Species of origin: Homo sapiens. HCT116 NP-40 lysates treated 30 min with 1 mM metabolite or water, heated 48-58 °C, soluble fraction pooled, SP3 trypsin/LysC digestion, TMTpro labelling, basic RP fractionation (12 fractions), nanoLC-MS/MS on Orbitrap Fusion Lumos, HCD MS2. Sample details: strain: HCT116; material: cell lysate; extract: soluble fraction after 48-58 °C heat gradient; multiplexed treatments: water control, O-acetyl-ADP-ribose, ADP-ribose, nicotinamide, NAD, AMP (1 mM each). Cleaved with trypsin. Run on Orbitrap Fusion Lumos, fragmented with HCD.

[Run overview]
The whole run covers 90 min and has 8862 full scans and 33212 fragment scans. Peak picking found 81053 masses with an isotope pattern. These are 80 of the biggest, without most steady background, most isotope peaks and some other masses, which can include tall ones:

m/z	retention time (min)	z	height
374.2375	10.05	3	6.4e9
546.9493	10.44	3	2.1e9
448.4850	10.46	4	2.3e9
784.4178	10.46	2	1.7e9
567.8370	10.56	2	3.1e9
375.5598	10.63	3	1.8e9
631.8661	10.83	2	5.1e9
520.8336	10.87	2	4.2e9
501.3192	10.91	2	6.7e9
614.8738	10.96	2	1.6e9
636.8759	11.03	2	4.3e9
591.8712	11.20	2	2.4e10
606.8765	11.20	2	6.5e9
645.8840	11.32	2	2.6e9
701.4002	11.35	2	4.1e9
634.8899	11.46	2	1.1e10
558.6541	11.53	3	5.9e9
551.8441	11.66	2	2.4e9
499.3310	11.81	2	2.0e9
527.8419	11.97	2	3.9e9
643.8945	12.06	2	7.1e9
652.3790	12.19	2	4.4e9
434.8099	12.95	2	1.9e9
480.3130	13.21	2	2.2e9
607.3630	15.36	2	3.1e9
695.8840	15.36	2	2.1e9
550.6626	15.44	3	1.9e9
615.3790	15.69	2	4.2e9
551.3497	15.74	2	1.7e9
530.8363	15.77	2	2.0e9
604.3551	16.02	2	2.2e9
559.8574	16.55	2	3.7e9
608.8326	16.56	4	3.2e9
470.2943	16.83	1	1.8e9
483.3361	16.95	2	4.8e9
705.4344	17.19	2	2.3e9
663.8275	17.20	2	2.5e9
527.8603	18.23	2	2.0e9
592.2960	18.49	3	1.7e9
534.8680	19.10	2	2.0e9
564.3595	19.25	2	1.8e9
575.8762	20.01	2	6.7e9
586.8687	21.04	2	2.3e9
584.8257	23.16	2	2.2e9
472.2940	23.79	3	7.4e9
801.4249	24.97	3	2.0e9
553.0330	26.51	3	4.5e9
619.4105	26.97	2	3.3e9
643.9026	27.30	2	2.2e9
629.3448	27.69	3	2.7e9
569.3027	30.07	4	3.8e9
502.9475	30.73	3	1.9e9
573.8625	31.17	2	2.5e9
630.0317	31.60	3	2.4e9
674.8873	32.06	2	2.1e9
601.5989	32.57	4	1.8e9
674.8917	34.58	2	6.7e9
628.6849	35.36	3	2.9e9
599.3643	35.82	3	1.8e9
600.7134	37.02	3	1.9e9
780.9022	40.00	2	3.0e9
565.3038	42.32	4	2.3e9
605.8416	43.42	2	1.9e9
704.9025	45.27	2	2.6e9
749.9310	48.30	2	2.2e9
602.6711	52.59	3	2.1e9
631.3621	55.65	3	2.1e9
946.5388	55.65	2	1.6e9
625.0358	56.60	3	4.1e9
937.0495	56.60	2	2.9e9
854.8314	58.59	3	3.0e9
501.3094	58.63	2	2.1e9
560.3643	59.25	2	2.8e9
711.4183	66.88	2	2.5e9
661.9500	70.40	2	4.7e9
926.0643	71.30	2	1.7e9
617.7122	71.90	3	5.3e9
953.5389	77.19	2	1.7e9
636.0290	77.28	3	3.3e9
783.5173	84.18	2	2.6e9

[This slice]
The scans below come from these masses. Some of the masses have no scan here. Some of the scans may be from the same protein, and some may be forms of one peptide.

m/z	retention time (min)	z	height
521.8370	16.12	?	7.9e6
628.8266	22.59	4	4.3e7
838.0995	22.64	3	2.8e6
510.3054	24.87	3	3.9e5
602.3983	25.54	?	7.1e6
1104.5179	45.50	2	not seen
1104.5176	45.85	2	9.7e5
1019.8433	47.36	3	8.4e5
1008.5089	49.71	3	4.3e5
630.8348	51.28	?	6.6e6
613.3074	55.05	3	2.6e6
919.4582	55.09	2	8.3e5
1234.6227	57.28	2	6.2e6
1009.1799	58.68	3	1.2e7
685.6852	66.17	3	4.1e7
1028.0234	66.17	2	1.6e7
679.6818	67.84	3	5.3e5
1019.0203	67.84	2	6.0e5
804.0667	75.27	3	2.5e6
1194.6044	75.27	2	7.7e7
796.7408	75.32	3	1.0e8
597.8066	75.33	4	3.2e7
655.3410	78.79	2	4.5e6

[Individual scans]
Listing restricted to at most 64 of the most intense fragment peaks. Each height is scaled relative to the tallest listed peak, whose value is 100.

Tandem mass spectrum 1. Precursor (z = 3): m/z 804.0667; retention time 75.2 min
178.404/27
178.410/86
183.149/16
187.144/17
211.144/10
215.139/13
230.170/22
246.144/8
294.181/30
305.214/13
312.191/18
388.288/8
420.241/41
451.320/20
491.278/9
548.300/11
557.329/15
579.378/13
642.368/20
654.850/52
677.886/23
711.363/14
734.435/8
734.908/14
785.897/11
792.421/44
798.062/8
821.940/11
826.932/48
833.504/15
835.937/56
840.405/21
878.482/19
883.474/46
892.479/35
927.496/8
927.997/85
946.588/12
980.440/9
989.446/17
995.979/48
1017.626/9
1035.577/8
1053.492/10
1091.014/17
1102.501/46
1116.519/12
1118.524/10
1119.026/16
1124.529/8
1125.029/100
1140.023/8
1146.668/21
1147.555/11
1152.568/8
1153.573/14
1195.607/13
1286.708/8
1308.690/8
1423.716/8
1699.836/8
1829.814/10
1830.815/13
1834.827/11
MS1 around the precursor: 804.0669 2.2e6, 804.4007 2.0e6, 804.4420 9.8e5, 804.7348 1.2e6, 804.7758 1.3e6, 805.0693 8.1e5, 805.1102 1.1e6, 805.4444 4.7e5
Likeliest peptide: not identified

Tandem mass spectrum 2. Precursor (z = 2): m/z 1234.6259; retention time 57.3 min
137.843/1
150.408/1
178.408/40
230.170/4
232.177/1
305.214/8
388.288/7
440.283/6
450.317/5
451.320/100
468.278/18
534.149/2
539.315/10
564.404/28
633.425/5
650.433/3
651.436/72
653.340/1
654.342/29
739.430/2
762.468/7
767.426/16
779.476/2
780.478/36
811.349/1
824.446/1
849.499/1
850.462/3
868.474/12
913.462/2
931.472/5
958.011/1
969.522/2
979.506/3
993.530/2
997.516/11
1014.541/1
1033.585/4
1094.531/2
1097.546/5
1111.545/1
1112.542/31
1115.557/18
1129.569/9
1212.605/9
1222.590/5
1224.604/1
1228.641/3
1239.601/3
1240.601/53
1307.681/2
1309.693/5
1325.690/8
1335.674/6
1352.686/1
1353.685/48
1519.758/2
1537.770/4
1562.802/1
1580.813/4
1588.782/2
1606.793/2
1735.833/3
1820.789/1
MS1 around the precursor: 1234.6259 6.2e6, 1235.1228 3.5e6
Likeliest peptide: (+304.21)-YADLTEDQLPSC(+47.98)ESLK(+304.21)
Probability correct: 0.90
Source protein: Phosphoglycerate mutase 1 (PGAM1, P18669)
Assigned peaks:
- 305.214: intact tag
- 440.283: a1
- 451.320: y1
- 468.278: b1
- 539.315: b2
- 564.404: y2
- 633.425: y3-H2O
- 651.436: y3
- 654.342: b3
- 739.430: a4
- 762.468: y4-H2O
- 767.426: b4
- 780.478: y4
- 850.462: b5-H2O
- 868.474: b5
- 913.462: y5-H2O
- 931.472: y5
- 969.522: a6
- 979.506: b6-H2O
- 997.516: b6
- 1094.531: b7-H2O
- 1097.546: y7-H2O
- 1112.542: b7
- 1115.557: y7
- 1212.605: a8
- 1222.590: b8-H2O
- 1228.641: y8
- 1240.601: b8
- 1325.690: a9
- 1335.674: b9-H2O
- 1353.685: b9
- 1519.758: b11-H2O
- 1537.770: b11

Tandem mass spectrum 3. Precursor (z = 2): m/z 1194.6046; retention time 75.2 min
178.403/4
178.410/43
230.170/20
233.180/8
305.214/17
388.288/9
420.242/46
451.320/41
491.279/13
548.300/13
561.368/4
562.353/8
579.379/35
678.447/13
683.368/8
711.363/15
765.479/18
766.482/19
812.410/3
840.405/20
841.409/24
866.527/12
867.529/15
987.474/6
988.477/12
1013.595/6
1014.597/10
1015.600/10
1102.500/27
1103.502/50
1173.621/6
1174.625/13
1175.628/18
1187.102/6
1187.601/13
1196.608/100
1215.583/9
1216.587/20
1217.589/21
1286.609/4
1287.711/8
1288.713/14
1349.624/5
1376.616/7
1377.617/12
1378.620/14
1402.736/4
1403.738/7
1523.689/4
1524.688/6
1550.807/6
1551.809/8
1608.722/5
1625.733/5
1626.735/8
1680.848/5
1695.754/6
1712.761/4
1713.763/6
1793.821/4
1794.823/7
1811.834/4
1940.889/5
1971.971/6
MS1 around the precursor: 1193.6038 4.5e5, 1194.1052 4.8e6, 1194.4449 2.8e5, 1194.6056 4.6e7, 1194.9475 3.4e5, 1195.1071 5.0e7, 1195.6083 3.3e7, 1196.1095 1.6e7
Likeliest peptide: (+304.21)-DAGYEFDIC(+57.02)FTSVQK(+304.21)
Probability correct: 0.99
Source protein: Phosphoglycerate mutase 1 (PGAM1, P18669)
Assigned peaks:
- 305.214: intact tag
- 420.242: b1
- 451.320: y1
- 491.279: b2
- 548.300: b3
- 561.368: y2-H2O
- 562.353: y2-NH3
- 579.379: y2
- 678.447: y3
- 683.368: a4
- 711.363: b4
- 765.479: y4
- 812.410: a5
- 840.405: b5
- 866.527: y5
- 987.474: b6
- 1013.595: y6
- 1102.500: b7
- 1173.621: y7
- 1215.583: b8

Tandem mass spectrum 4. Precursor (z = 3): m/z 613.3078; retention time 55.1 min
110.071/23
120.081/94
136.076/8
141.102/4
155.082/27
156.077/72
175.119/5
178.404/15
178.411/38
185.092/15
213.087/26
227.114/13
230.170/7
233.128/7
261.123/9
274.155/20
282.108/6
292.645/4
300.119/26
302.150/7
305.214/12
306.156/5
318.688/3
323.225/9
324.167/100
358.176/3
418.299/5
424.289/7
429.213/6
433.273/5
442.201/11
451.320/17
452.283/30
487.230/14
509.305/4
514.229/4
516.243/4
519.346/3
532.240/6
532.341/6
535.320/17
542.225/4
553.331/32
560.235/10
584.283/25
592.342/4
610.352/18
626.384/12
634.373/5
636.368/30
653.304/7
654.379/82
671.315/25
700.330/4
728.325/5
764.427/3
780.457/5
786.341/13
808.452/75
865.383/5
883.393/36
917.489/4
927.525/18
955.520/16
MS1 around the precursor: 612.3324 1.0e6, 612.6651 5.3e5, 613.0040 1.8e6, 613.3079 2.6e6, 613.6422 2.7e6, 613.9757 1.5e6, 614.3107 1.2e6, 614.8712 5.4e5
Likeliest peptide: (+304.21)-FTTPGFPDSPYPAH
Probability correct: 0.99
Source protein: Suppressor of tumorigenicity 14 protein (ST14, Q9Y5Y6)
Assigned peaks:
- 110.071: imm H
- 120.081: imm F
- 136.076: imm Y
- 155.082: PG internal
- 156.077: y1
- 185.092: SP internal
- 213.087: PD internal
- 227.114: y2
- 233.128: PY-CO internal
- 261.123: PY internal
- 282.108: PDS-H2O internal
- 292.645: y5++
- 300.119: PDS internal
- 302.150: PGF internal
- 305.214: intact tag
- 306.156: y3-H2O
- 324.167: y3
- 358.176: PYP internal
- 424.289: a1
- 429.213: PYPA internal
- 442.201: y8++
- 452.283: b1
- 487.230: y4
- 514.229: PGFPD internal
- 535.320: b2-H2O
- 553.331: b2
- 560.235: PDSPY internal
- 584.283: y5
- 626.384: a3
- 636.368: b3-H2O
- 653.304: y6-H2O
- 654.379: b3
- 671.315: y6
- 780.457: a5
- 786.341: y7
- 808.452: b5
- 865.383: y8-H2O
- 883.393: y8
- 927.525: a6
- 955.520: b6

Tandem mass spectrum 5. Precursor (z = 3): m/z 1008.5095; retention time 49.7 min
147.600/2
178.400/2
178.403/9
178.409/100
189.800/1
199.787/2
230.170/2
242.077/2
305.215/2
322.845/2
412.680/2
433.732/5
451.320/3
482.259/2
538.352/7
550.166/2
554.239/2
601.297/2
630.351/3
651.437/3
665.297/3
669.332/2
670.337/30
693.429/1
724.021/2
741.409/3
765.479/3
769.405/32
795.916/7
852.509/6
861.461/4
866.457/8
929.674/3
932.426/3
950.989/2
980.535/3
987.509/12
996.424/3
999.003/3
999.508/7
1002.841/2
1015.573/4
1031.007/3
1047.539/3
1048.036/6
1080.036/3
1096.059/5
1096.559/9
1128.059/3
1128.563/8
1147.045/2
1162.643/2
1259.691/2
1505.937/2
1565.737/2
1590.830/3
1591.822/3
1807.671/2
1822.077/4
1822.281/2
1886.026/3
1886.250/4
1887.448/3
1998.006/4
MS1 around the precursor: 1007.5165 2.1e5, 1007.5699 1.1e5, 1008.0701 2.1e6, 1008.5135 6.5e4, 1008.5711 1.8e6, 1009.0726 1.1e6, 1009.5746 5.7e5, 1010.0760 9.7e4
Likeliest peptide: (+304.21)-SYDVPPPPM(+15.99)EPD(-18.01)HPFYSNISK(+304.21)
Probability correct: 0.80
Source protein: Phosphoglycerate mutase 1 (PGAM1, P18669) (or a close relative), if the peptide is right
Assigned peaks:
- 305.215: intact tag
- 451.320: y1
- 538.352: y2
- 630.351: y8++
- 651.437: y3
- 665.297: PPPPM(+15.99)E internal
- 670.337: b3
- 741.409: a4
- 765.479: y4
- 769.405: b4
- 795.916: y11++
- 852.509: y5
- 866.457: b5
- 999.003: y15-CH4SO++
- 999.508: y15-CH4SO++ isotope
- 1002.841: prec-NH3+++
- 1015.573: y6
- 1031.007: y15++
- 1096.059: y17-CH4SO++
- 1096.559: y17-CH4SO++ isotope
- 1128.059: y17++
- 1162.643: y7
- 1259.691: y8
- 1590.830: y11
- 1591.822: y11 isotope

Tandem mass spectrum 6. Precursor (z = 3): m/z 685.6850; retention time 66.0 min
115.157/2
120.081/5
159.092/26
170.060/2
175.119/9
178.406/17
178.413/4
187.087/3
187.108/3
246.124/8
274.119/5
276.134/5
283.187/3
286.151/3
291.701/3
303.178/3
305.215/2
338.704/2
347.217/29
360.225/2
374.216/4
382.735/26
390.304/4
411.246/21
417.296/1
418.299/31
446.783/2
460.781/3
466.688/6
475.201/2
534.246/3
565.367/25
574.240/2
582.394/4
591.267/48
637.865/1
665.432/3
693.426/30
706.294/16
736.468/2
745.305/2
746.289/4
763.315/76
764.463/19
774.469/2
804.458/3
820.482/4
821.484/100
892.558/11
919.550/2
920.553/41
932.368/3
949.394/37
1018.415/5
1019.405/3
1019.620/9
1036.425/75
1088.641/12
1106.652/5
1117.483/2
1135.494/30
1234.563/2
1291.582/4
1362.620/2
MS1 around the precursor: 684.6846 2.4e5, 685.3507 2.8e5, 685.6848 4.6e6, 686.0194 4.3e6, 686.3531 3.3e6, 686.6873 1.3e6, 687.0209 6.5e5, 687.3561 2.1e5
Likeliest peptide: (+304.21)-IFQAGVVSWGDGC(+57.02)AQR
Probability correct: 0.99
Source protein: Suppressor of tumorigenicity 14 protein (ST14, Q9Y5Y6)
Assigned peaks:
- 120.081: imm F
- 159.092: imm W
- 175.119: y1
- 187.108: VS internal
- 246.124: SW-CO internal
- 274.119: SW internal
- 276.134: FQ internal
- 286.151: y2-NH3
- 303.178: y2
- 305.215: intact tag
- 374.216: y3
- 390.304: a1
- 418.299: b1
- 466.688: y8-NH3++
- 475.201: y8++
- 534.246: y4
- 565.367: b2
- 574.240: y5-NH3
- 591.267: y5
- 665.432: a3
- 693.426: b3
- 706.294: y6
- 736.468: a4
- 745.305: y7-H2O
- 746.289: y7-NH3
- 763.315: y7
- 764.463: b4
- 804.458: b5-NH3
- 821.484: b5
- 892.558: a6
- 920.553: b6
- 932.368: y8-NH3
- 949.394: y8
- 1018.415: y9-H2O
- 1019.405: y9-NH3
- 1019.620: b7
- 1036.425: y9
- 1088.641: b8-H2O
- 1106.652: b8
- 1117.483: y10-H2O
- 1135.494: y10
- 1234.563: y11
- 1291.582: y12
- 1362.620: y13

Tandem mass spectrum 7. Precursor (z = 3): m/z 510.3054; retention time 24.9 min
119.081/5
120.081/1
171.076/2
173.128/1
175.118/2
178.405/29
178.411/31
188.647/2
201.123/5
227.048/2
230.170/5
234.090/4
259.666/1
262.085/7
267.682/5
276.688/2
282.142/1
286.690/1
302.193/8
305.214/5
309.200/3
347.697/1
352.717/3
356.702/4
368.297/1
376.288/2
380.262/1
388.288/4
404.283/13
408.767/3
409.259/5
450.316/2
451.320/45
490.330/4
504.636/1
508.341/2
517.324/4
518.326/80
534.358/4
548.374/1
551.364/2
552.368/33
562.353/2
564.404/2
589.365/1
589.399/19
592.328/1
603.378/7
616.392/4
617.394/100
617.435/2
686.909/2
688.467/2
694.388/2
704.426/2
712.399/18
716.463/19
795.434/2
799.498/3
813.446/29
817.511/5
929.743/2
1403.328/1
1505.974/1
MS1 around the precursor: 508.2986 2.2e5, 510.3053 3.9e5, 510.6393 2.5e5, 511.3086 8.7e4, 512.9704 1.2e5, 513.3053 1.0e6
Likeliest peptide: (+304.21)-VNVVTC(+57.02)TK(+304.21)
Probability correct: 0.99
Source protein: Suppressor of tumorigenicity 14 protein (ST14, Q9Y5Y6)
Assigned peaks:
- 173.128: VT-CO internal
- 201.123: VT internal
- 234.090: TC(+57.02)-CO internal
- 262.085: TC(+57.02) internal
- 267.682: y2-H2O++
- 276.688: y2++
- 305.214: intact tag
- 347.697: y3-H2O++
- 356.702: y3++
- 376.288: a1
- 404.283: b1
- 451.320: y1
- 490.330: a2
- 518.326: b2
- 534.358: y2-H2O
- 552.368: y2
- 589.399: a3
- 617.394: b3
- 688.467: a4
- 694.388: y3-H2O
- 712.399: y3
- 716.463: b4
- 795.434: y4-H2O
- 799.498: b5-H2O
- 813.446: y4
- 817.511: b5

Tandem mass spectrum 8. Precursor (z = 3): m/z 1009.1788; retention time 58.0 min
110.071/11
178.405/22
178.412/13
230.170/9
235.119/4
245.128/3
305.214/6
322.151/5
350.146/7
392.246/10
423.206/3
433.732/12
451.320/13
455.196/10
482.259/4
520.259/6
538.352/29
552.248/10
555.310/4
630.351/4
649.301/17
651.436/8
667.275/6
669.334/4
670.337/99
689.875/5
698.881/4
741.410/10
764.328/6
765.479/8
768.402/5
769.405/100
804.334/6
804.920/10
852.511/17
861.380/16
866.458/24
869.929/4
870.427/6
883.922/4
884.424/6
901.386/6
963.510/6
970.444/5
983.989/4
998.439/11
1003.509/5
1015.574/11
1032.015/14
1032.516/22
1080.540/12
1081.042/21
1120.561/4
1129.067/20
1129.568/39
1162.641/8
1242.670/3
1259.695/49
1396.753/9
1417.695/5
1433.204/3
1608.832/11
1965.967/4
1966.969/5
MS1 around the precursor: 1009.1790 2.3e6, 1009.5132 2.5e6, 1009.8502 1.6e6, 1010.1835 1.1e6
Likeliest peptide: (+304.21)-SYDVPPPPMEPDHPFYSNISK(+304.21)
Probability correct: 0.99
Source protein: Phosphoglycerate mutase 1 (PGAM1, P18669) (or a close relative)
Assigned peaks:
- 110.071: imm H
- 235.119: HP internal
- 245.128: PF internal
- 305.214: intact tag
- 350.146: PDH internal
- 392.246: b1
- 423.206: PPPM internal
- 451.320: y1
- 455.196: PPME internal
- 520.259: PPPPM internal
- 538.352: y2
- 552.248: PPPME internal
- 555.310: b2
- 630.351: y8++
- 649.301: PPPPME internal
- 651.436: y3
- 667.275: PPMEPD internal
- 670.337: b3
- 689.875: y9-H2O++
- 698.881: y9++
- 741.410: a4
- 765.479: y4
- 769.405: b4
- 804.920: y11++
- 852.511: y5
- 866.458: b5
- 883.922: b13++
- 884.424: b13++ isotope
- 963.510: b6
- 1003.509: prec-NH3+++
- 1015.574: y6
- 1032.015: y15++
- 1032.516: y15++ isotope
- 1080.540: y16++
- 1081.042: y16++ isotope
- 1120.561: y17-NH3++
- 1129.067: y17++
- 1129.568: y17++ isotope
- 1162.641: y7
- 1242.670: y8-NH3
- 1259.695: y8
- 1396.753: y9
- 1417.695: b10
- 1608.832: y11
- 1965.967: y14
- 1966.969: y14 isotope

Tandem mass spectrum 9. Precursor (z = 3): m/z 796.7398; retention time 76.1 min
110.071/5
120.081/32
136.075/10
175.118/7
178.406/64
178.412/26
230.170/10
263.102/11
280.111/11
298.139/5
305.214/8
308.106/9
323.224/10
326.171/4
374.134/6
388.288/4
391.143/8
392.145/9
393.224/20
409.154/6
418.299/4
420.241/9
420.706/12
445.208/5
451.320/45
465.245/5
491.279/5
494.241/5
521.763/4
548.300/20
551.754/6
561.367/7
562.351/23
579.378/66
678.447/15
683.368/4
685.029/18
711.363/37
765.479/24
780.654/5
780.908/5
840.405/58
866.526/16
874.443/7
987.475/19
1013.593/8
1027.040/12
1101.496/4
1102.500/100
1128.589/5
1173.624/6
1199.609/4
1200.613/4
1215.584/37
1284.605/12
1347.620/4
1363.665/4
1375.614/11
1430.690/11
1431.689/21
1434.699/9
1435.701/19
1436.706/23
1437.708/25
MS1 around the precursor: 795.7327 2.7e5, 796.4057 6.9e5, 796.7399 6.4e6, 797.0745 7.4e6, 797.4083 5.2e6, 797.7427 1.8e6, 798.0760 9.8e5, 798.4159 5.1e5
The same neutral mass as scan 3, in a different charge state. Shared peaks include scan 3's b8, y1, y2, y3, y4, y5, y6 and y7.
Likeliest peptide: (+304.21)-DAGYEFDIC(+57.02)FTSVQK(+304.21)
Probability correct: 0.99
Source protein: Phosphoglycerate mutase 1 (PGAM1, P18669)
Assigned peaks:
- 120.081: imm F
- 136.075: imm Y
- 263.102: FD internal
- 280.111: C(+57.02)F-CO internal
- 305.214: intact tag
- 308.106: C(+57.02)F internal
- 374.134: EFD-H2O internal
- 391.143: C(+57.02)FT-H2O internal
- 392.145: EFD internal
- 409.154: C(+57.02)FT internal
- 420.241: b1
- 451.320: y1
- 491.279: b2
- 548.300: b3
- 561.367: y2-H2O
- 562.351: y2-NH3
- 579.378: y2
- 678.447: y3
- 683.368: a4
- 711.363: b4
- 765.479: y4
- 840.405: b5
- 866.526: y5
- 987.475: b6
- 1013.593: y6
- 1102.500: b7
- 1173.624: y7
- 1215.584: b8
- 1347.620: a9
- 1375.614: b9

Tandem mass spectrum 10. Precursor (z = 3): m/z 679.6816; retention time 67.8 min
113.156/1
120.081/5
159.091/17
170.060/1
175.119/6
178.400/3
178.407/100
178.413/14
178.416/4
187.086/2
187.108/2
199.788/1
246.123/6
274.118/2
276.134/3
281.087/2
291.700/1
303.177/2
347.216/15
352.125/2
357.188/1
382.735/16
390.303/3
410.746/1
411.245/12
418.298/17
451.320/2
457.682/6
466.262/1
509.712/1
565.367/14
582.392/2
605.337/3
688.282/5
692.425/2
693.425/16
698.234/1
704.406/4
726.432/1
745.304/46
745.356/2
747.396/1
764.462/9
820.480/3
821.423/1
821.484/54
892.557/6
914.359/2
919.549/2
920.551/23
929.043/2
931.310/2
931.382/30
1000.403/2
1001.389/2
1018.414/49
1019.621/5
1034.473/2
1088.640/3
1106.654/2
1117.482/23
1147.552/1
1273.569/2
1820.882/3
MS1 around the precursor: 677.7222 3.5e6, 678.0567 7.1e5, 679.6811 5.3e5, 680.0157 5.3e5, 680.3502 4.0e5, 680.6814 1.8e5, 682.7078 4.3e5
Against scan 6, this peptide measures about 18.01 Da lighter. The peaks in common include that scan's b3, b4, b5, b6, b7, b8, y1 and y2. Moved by the same mass: that scan's y6 to 688.282, y7 to 745.304, y8 to 931.382, y9 to 1018.414, y10 to 1117.482.
Likeliest peptide: (+304.21)-IFQAGVVSWGD(-18.01)GC(+57.02)AQR
Probability correct: 0.85
Source protein: Suppressor of tumorigenicity 14 protein (ST14, Q9Y5Y6)
Assigned peaks:
- 120.081: imm F
- 159.091: imm W
- 175.119: y1
- 187.108: VS internal
- 246.123: SW-CO internal
- 274.118: SW internal
- 276.134: FQ internal
- 303.177: y2
- 357.188: y3-NH3
- 390.303: a1
- 418.298: b1
- 457.682: y8-NH3++
- 509.712: y9++
- 565.367: b2
- 688.282: y6
- 693.425: b3
- 745.304: y7
- 764.462: b4
- 821.484: b5
- 892.557: a6
- 914.359: y8-NH3
- 920.551: b6
- 931.382: y8
- 1000.403: y9-H2O
- 1001.389: y9-NH3
- 1018.414: y9
- 1019.621: b7
- 1088.640: b8-H2O
- 1106.654: b8
- 1117.482: y10
- 1273.569: y12

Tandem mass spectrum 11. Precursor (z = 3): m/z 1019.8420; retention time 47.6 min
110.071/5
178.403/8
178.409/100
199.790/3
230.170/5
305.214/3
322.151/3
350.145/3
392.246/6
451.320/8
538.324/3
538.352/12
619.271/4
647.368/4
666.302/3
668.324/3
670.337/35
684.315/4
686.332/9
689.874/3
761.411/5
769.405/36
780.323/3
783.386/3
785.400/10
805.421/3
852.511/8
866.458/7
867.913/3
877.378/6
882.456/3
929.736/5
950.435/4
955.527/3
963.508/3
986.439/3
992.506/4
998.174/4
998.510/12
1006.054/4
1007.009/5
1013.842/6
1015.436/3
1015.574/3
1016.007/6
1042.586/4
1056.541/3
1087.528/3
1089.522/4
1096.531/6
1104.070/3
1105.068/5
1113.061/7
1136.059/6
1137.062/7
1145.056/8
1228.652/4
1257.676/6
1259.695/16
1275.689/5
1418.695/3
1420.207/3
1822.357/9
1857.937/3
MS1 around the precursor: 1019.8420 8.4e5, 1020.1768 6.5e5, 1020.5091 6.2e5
Likeliest peptide: (+304.21)-SYDVPPP(+15.99)PM(+15.99)EPDHPFYSNISK(+304.21)
Probability correct: 0.10
Other possibilities: (+304.21)-SYDVPPPP(+15.99)M(+15.99)EPDHPFYSNISK(+304.21) (0.10); (+304.21)-SYDVPPPPM(+15.99)EP(+15.99)DHPFYSNISK(+304.21) (0.10); (+304.21)-SYDVPPPPM(+15.99)EPDHP(+15.99)FYSNISK(+304.21) (0.05)
The peaks do not settle the modification site.
Source protein: Phosphoglycerate mutase 1 (PGAM1, P18669) (or a close relative), if the peptide is right
Assigned peaks for the first candidate:
- 110.071: imm H
- 305.214: intact tag
- 350.145: PDH internal
- 392.246: b1
- 451.320: y1
- 538.352: y2
- 670.337: b3
- 689.874: y9-H2O++
- 769.405: b4
- 852.511: y5
- 866.458: b5
- 963.508: b6
- 998.510: prec-CH4SO+++
- 1013.842: prec-H2O+++
- 1015.574: y6
- 1087.528: y16-H2O++
- 1096.531: y16++
- 1113.061: y17-CH4SO++
- 1136.059: y17-H2O++
- 1145.056: y17++
- 1259.695: y8

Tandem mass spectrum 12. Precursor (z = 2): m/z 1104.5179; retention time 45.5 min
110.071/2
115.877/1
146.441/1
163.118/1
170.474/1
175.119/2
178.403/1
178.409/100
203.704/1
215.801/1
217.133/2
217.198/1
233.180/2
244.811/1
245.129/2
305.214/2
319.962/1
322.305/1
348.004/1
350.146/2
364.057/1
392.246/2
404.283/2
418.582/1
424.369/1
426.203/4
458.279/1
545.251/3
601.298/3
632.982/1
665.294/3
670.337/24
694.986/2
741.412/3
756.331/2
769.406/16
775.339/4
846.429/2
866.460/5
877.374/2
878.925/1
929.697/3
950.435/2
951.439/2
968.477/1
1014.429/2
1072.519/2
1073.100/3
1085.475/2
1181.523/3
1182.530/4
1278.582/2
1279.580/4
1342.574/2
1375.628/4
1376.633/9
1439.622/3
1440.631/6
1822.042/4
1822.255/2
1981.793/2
Against scan 8, this peptide measures about 817.49 Da lighter. The peaks in common include scan 8's b1, b3, b4 and b5.
Likeliest peptide: (+304.21)-SYDVPPPPM(+15.99)EPDHPFY
Probability correct: 0.80
Source protein: Phosphoglycerate mutase 1 (PGAM1, P18669) (or a close relative), if the peptide is right
Assigned peaks:
- 110.071: imm H
- 305.214: intact tag
- 350.146: PDH internal
- 392.246: b1
- 426.203: y3
- 545.251: y4-H2O
- 665.294: PPPPM(+15.99)E internal
- 670.337: b3
- 741.412: a4
- 769.406: b4
- 775.339: y6
- 866.460: b5
- 1072.519: prec-CH4SO++
- 1181.523: y10-CH4SO
- 1182.530: y10-CH4SO isotope
- 1278.582: y11-CH4SO
- 1342.574: y11
- 1375.628: y12-CH4SO
- 1439.622: y12

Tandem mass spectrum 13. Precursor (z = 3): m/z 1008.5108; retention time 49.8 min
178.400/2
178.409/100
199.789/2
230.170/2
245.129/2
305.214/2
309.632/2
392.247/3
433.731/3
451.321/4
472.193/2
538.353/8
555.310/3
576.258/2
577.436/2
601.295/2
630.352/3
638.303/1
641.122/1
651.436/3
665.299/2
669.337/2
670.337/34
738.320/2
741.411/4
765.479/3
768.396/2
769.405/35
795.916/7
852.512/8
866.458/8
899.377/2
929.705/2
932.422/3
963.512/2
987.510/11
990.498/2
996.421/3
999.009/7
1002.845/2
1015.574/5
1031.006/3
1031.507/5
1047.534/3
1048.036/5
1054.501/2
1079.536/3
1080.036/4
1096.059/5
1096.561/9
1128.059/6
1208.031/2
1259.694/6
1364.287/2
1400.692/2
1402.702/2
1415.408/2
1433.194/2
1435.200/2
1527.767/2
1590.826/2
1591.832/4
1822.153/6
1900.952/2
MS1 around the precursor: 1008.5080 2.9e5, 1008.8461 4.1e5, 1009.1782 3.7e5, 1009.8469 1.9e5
Relative to scan 8, the neutral mass is about 2.00 Da lighter. Recurring here: that scan's y1, y2, y3, y4, y5, y6, y8 and y8++. Shifted by that mass, divided by the ion's charge: that scan's y15++ to 1031.006, y16++ to 1079.536, y17++ to 1128.059.
Likeliest peptide: (+304.21)-SYDVPPPPM(+15.99)EPD(-18.01)HPFYSNISK(+304.21)
Probability correct: 0.80
Source protein: Phosphoglycerate mutase 1 (PGAM1, P18669) (or a close relative), if the peptide is right
Assigned peaks:
- 305.214: intact tag
- 392.247: b1
- 451.321: y1
- 538.353: y2
- 555.310: b2
- 576.258: PD(-18.01)HPF internal
- 630.352: y8++
- 651.436: y3
- 665.299: PPPPM(+15.99)E internal
- 670.337: b3
- 741.411: a4
- 765.479: y4
- 769.405: b4
- 795.916: y11++
- 852.512: y5
- 866.458: b5
- 963.512: b6
- 999.009: y15-CH4SO++
- 1015.574: y6
- 1031.006: y15++
- 1031.507: y15++ isotope
- 1047.534: y16-CH4SO++
- 1048.036: y16-CH4SO++ isotope
- 1079.536: y16++
- 1080.036: y16++ isotope
- 1096.059: y17-CH4SO++
- 1096.561: y17-CH4SO++ isotope
- 1128.059: y17++
- 1259.694: y8
- 1590.826: y11
- 1591.832: y11 isotope

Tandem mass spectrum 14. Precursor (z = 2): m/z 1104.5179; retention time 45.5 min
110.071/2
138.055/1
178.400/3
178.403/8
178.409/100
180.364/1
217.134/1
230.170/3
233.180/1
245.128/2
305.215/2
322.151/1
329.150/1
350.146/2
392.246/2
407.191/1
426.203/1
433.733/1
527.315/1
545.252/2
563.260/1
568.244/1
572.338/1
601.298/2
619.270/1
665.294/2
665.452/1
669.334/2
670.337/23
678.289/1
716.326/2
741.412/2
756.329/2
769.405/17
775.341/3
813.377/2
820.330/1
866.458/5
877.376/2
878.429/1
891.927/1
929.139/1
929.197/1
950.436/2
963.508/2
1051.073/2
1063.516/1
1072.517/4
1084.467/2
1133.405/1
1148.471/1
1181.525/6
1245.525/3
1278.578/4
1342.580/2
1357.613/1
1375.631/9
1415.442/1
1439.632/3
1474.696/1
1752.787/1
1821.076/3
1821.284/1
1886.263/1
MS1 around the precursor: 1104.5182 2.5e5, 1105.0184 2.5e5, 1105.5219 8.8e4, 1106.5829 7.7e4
Against scan 8, the neutral mass is about 817.49 Da lighter. Recurring here: that scan's b1, b3, b4, b5 and b6. Moved by the same mass: scan 8's y14 to 1148.471 (y9 here).
Likeliest peptide: (+304.21)-SYDVPPPPM(+15.99)EPDHPFY
Probability correct: 0.98
Source protein: Phosphoglycerate mutase 1 (PGAM1, P18669) (or a close relative)
Assigned peaks:
- 110.071: imm H
- 305.215: intact tag
- 329.150: y2
- 350.146: PDH internal
- 392.246: b1
- 426.203: y3
- 527.315: a2
- 545.252: y4-H2O
- 563.260: y4
- 568.244: PPPM(+15.99)E internal
- 665.294: PPPPM(+15.99)E internal
- 670.337: b3
- 678.289: y5
- 741.412: a4
- 769.405: b4
- 775.341: y6
- 866.458: b5
- 891.927: b13++
- 963.508: b6
- 1072.517: prec-CH4SO++
- 1084.467: y9-CH4SO
- 1148.471: y9
- 1181.525: y10-CH4SO
- 1245.525: y10
- 1278.578: y11-CH4SO
- 1342.580: y11
- 1375.631: y12-CH4SO
- 1439.632: y12
- 1474.696: y13-CH4SO
- 1752.787: y15-CH4SO

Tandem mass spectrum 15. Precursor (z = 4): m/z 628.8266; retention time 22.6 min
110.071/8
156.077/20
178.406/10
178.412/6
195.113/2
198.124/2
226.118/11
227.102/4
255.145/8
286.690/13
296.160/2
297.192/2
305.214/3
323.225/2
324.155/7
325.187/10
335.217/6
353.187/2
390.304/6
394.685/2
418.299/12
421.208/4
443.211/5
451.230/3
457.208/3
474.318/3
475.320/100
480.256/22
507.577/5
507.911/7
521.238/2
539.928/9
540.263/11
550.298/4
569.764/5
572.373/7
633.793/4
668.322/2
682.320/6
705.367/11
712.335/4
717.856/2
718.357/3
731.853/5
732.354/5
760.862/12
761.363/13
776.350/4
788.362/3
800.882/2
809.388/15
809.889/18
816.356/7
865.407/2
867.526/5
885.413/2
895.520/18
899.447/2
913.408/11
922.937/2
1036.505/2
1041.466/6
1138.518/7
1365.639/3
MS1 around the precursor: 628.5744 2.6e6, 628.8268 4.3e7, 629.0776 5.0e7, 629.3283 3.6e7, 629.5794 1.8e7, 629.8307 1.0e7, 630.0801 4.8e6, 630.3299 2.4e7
Likeliest peptide: (+304.21)-LGPPPEPPGGLC(+57.02)HGHPQPQVH
Probability correct: 0.99
Source protein: Nuclear factor NF-kappa-B p100 subunit (NFKB2, Q00653)
Assigned peaks:
- 110.071: imm H
- 156.077: y1
- 195.113: PP internal
- 198.124: PQ-CO internal
- 226.118: PQ internal
- 227.102: PE internal
- 255.145: y2
- 305.214: intact tag
- 324.155: PPE internal
- 325.187: PQV internal
- 353.187: y6++
- 390.304: a1
- 418.299: b1
- 421.208: PPPE internal
- 451.230: PQPQ internal
- 475.320: b2
- 480.256: y4
- 507.577: y14+++
- 507.911: y14+++ isotope
- 539.928: y15+++
- 540.263: y15+++ isotope
- 550.298: PQPQV internal
- 572.373: b3
- 705.367: y6
- 712.335: y13++
- 760.862: y14++
- 761.363: y14++ isotope
- 800.882: y15-NH3++
- 809.388: y15++
- 809.889: y15++ isotope
- 867.526: a6
- 895.520: b6
- 899.447: y8
- 1036.505: y9

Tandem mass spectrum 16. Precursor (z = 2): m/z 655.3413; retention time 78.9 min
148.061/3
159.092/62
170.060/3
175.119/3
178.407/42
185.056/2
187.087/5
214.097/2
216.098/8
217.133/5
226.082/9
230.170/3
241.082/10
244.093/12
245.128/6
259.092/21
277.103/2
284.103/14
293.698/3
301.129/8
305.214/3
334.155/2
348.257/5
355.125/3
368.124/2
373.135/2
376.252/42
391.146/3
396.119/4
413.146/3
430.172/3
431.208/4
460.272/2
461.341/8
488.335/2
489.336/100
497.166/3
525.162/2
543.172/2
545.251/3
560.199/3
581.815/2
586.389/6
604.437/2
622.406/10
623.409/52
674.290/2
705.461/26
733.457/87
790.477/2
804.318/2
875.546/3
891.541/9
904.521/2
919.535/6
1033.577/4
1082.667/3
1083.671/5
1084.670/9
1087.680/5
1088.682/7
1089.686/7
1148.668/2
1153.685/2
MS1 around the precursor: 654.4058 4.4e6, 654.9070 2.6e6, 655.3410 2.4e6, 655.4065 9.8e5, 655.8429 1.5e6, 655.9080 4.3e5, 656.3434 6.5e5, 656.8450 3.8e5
Likeliest peptide: (+304.21)-ALPFWNEE
Probability correct: 0.99
Source protein: Phosphoglycerate mutase 1 (PGAM1, P18669) (or a close relative)
Assigned peaks:
- 148.061: y1
- 159.092: imm W
- 216.098: NE-CO internal
- 217.133: PF-CO internal
- 226.082: NE-H2O internal
- 244.093: NE internal
- 245.128: PF internal
- 259.092: y2-H2O
- 277.103: y2
- 301.129: WN internal
- 305.214: intact tag
- 334.155: FW internal
- 348.257: a1
- 373.135: y3-H2O
- 376.252: b1
- 391.146: y3
- 430.172: WNE internal
- 431.208: PFW internal
- 461.341: a2
- 489.336: b2
- 545.251: PFWN internal
- 560.199: y4-NH3
- 586.389: b3
- 674.290: PFWNE internal
- 705.461: a4
- 733.457: b4
- 804.318: y6-NH3
- 891.541: a5
- 919.535: b5
- 1033.577: b6

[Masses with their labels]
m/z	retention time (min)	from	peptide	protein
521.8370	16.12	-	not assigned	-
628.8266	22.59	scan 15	(+304.21)-LGPPPEPPGGLC(+57.02)HGHPQPQVH	NFKB2
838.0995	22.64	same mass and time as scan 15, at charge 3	(+304.21)-LGPPPEPPGGLC(+57.02)HGHPQPQVH	NFKB2
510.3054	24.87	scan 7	(+304.21)-VNVVTC(+57.02)TK(+304.21)	ST14
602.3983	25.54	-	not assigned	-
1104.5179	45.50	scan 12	(+304.21)-SYDVPPPPM(+15.99)EPDHPFY (uncertain)	PGAM1 (or a close relative), if the peptide is right
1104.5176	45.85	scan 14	(+304.21)-SYDVPPPPM(+15.99)EPDHPFY	PGAM1 (or a close relative)
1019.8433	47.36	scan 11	(+304.21)-SYDVPPP(+15.99)PM(+15.99)EPDHPFYSNISK(+304.21) (only a guess)	PGAM1 (or a close relative), if the peptide is right
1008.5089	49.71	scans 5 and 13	(+304.21)-SYDVPPPPM(+15.99)EPD(-18.01)HPFYSNISK(+304.21) (uncertain)	PGAM1 (or a close relative), if the peptide is right
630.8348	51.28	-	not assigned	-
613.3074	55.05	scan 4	(+304.21)-FTTPGFPDSPYPAH	ST14
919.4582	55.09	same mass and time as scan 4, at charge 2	(+304.21)-FTTPGFPDSPYPAH	ST14
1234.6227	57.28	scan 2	(+304.21)-YADLTEDQLPSC(+47.98)ESLK(+304.21)	PGAM1
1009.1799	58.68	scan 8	(+304.21)-SYDVPPPPMEPDHPFYSNISK(+304.21)	PGAM1 (or a close relative)
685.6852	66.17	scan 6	(+304.21)-IFQAGVVSWGDGC(+57.02)AQR	ST14
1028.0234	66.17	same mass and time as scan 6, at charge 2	(+304.21)-IFQAGVVSWGDGC(+57.02)AQR	ST14
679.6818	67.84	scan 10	(+304.21)-IFQAGVVSWGD(-18.01)GC(+57.02)AQR	ST14
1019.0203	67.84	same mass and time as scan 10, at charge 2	(+304.21)-IFQAGVVSWGD(-18.01)GC(+57.02)AQR	ST14
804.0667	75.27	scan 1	not assigned	-
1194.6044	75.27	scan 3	(+304.21)-DAGYEFDIC(+57.02)FTSVQK(+304.21)	PGAM1
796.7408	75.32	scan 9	(+304.21)-DAGYEFDIC(+57.02)FTSVQK(+304.21)	PGAM1
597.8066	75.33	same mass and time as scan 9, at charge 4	(+304.21)-DAGYEFDIC(+57.02)FTSVQK(+304.21)	PGAM1
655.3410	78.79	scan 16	(+304.21)-ALPFWNEE	PGAM1 (or a close relative)

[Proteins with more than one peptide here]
- Scans 2, 3, 8, 9, 14 and 16: 5 peptides of Phosphoglycerate mutase 1 (PGAM1, P18669). These scans cover residues 47-61, 118-138, 142-157 and 163-170 of its 254 residues. 3 of the peptides could also come from a close relative. Scans 5, 11, 12 and 13 may belong here too.
- Scans 4, 6, 7 and 10: 3 peptides of Suppressor of tumorigenicity 14 protein (ST14, Q9Y5Y6). These scans cover residues 228-241, 562-569 and 818-833 of its 855 residues.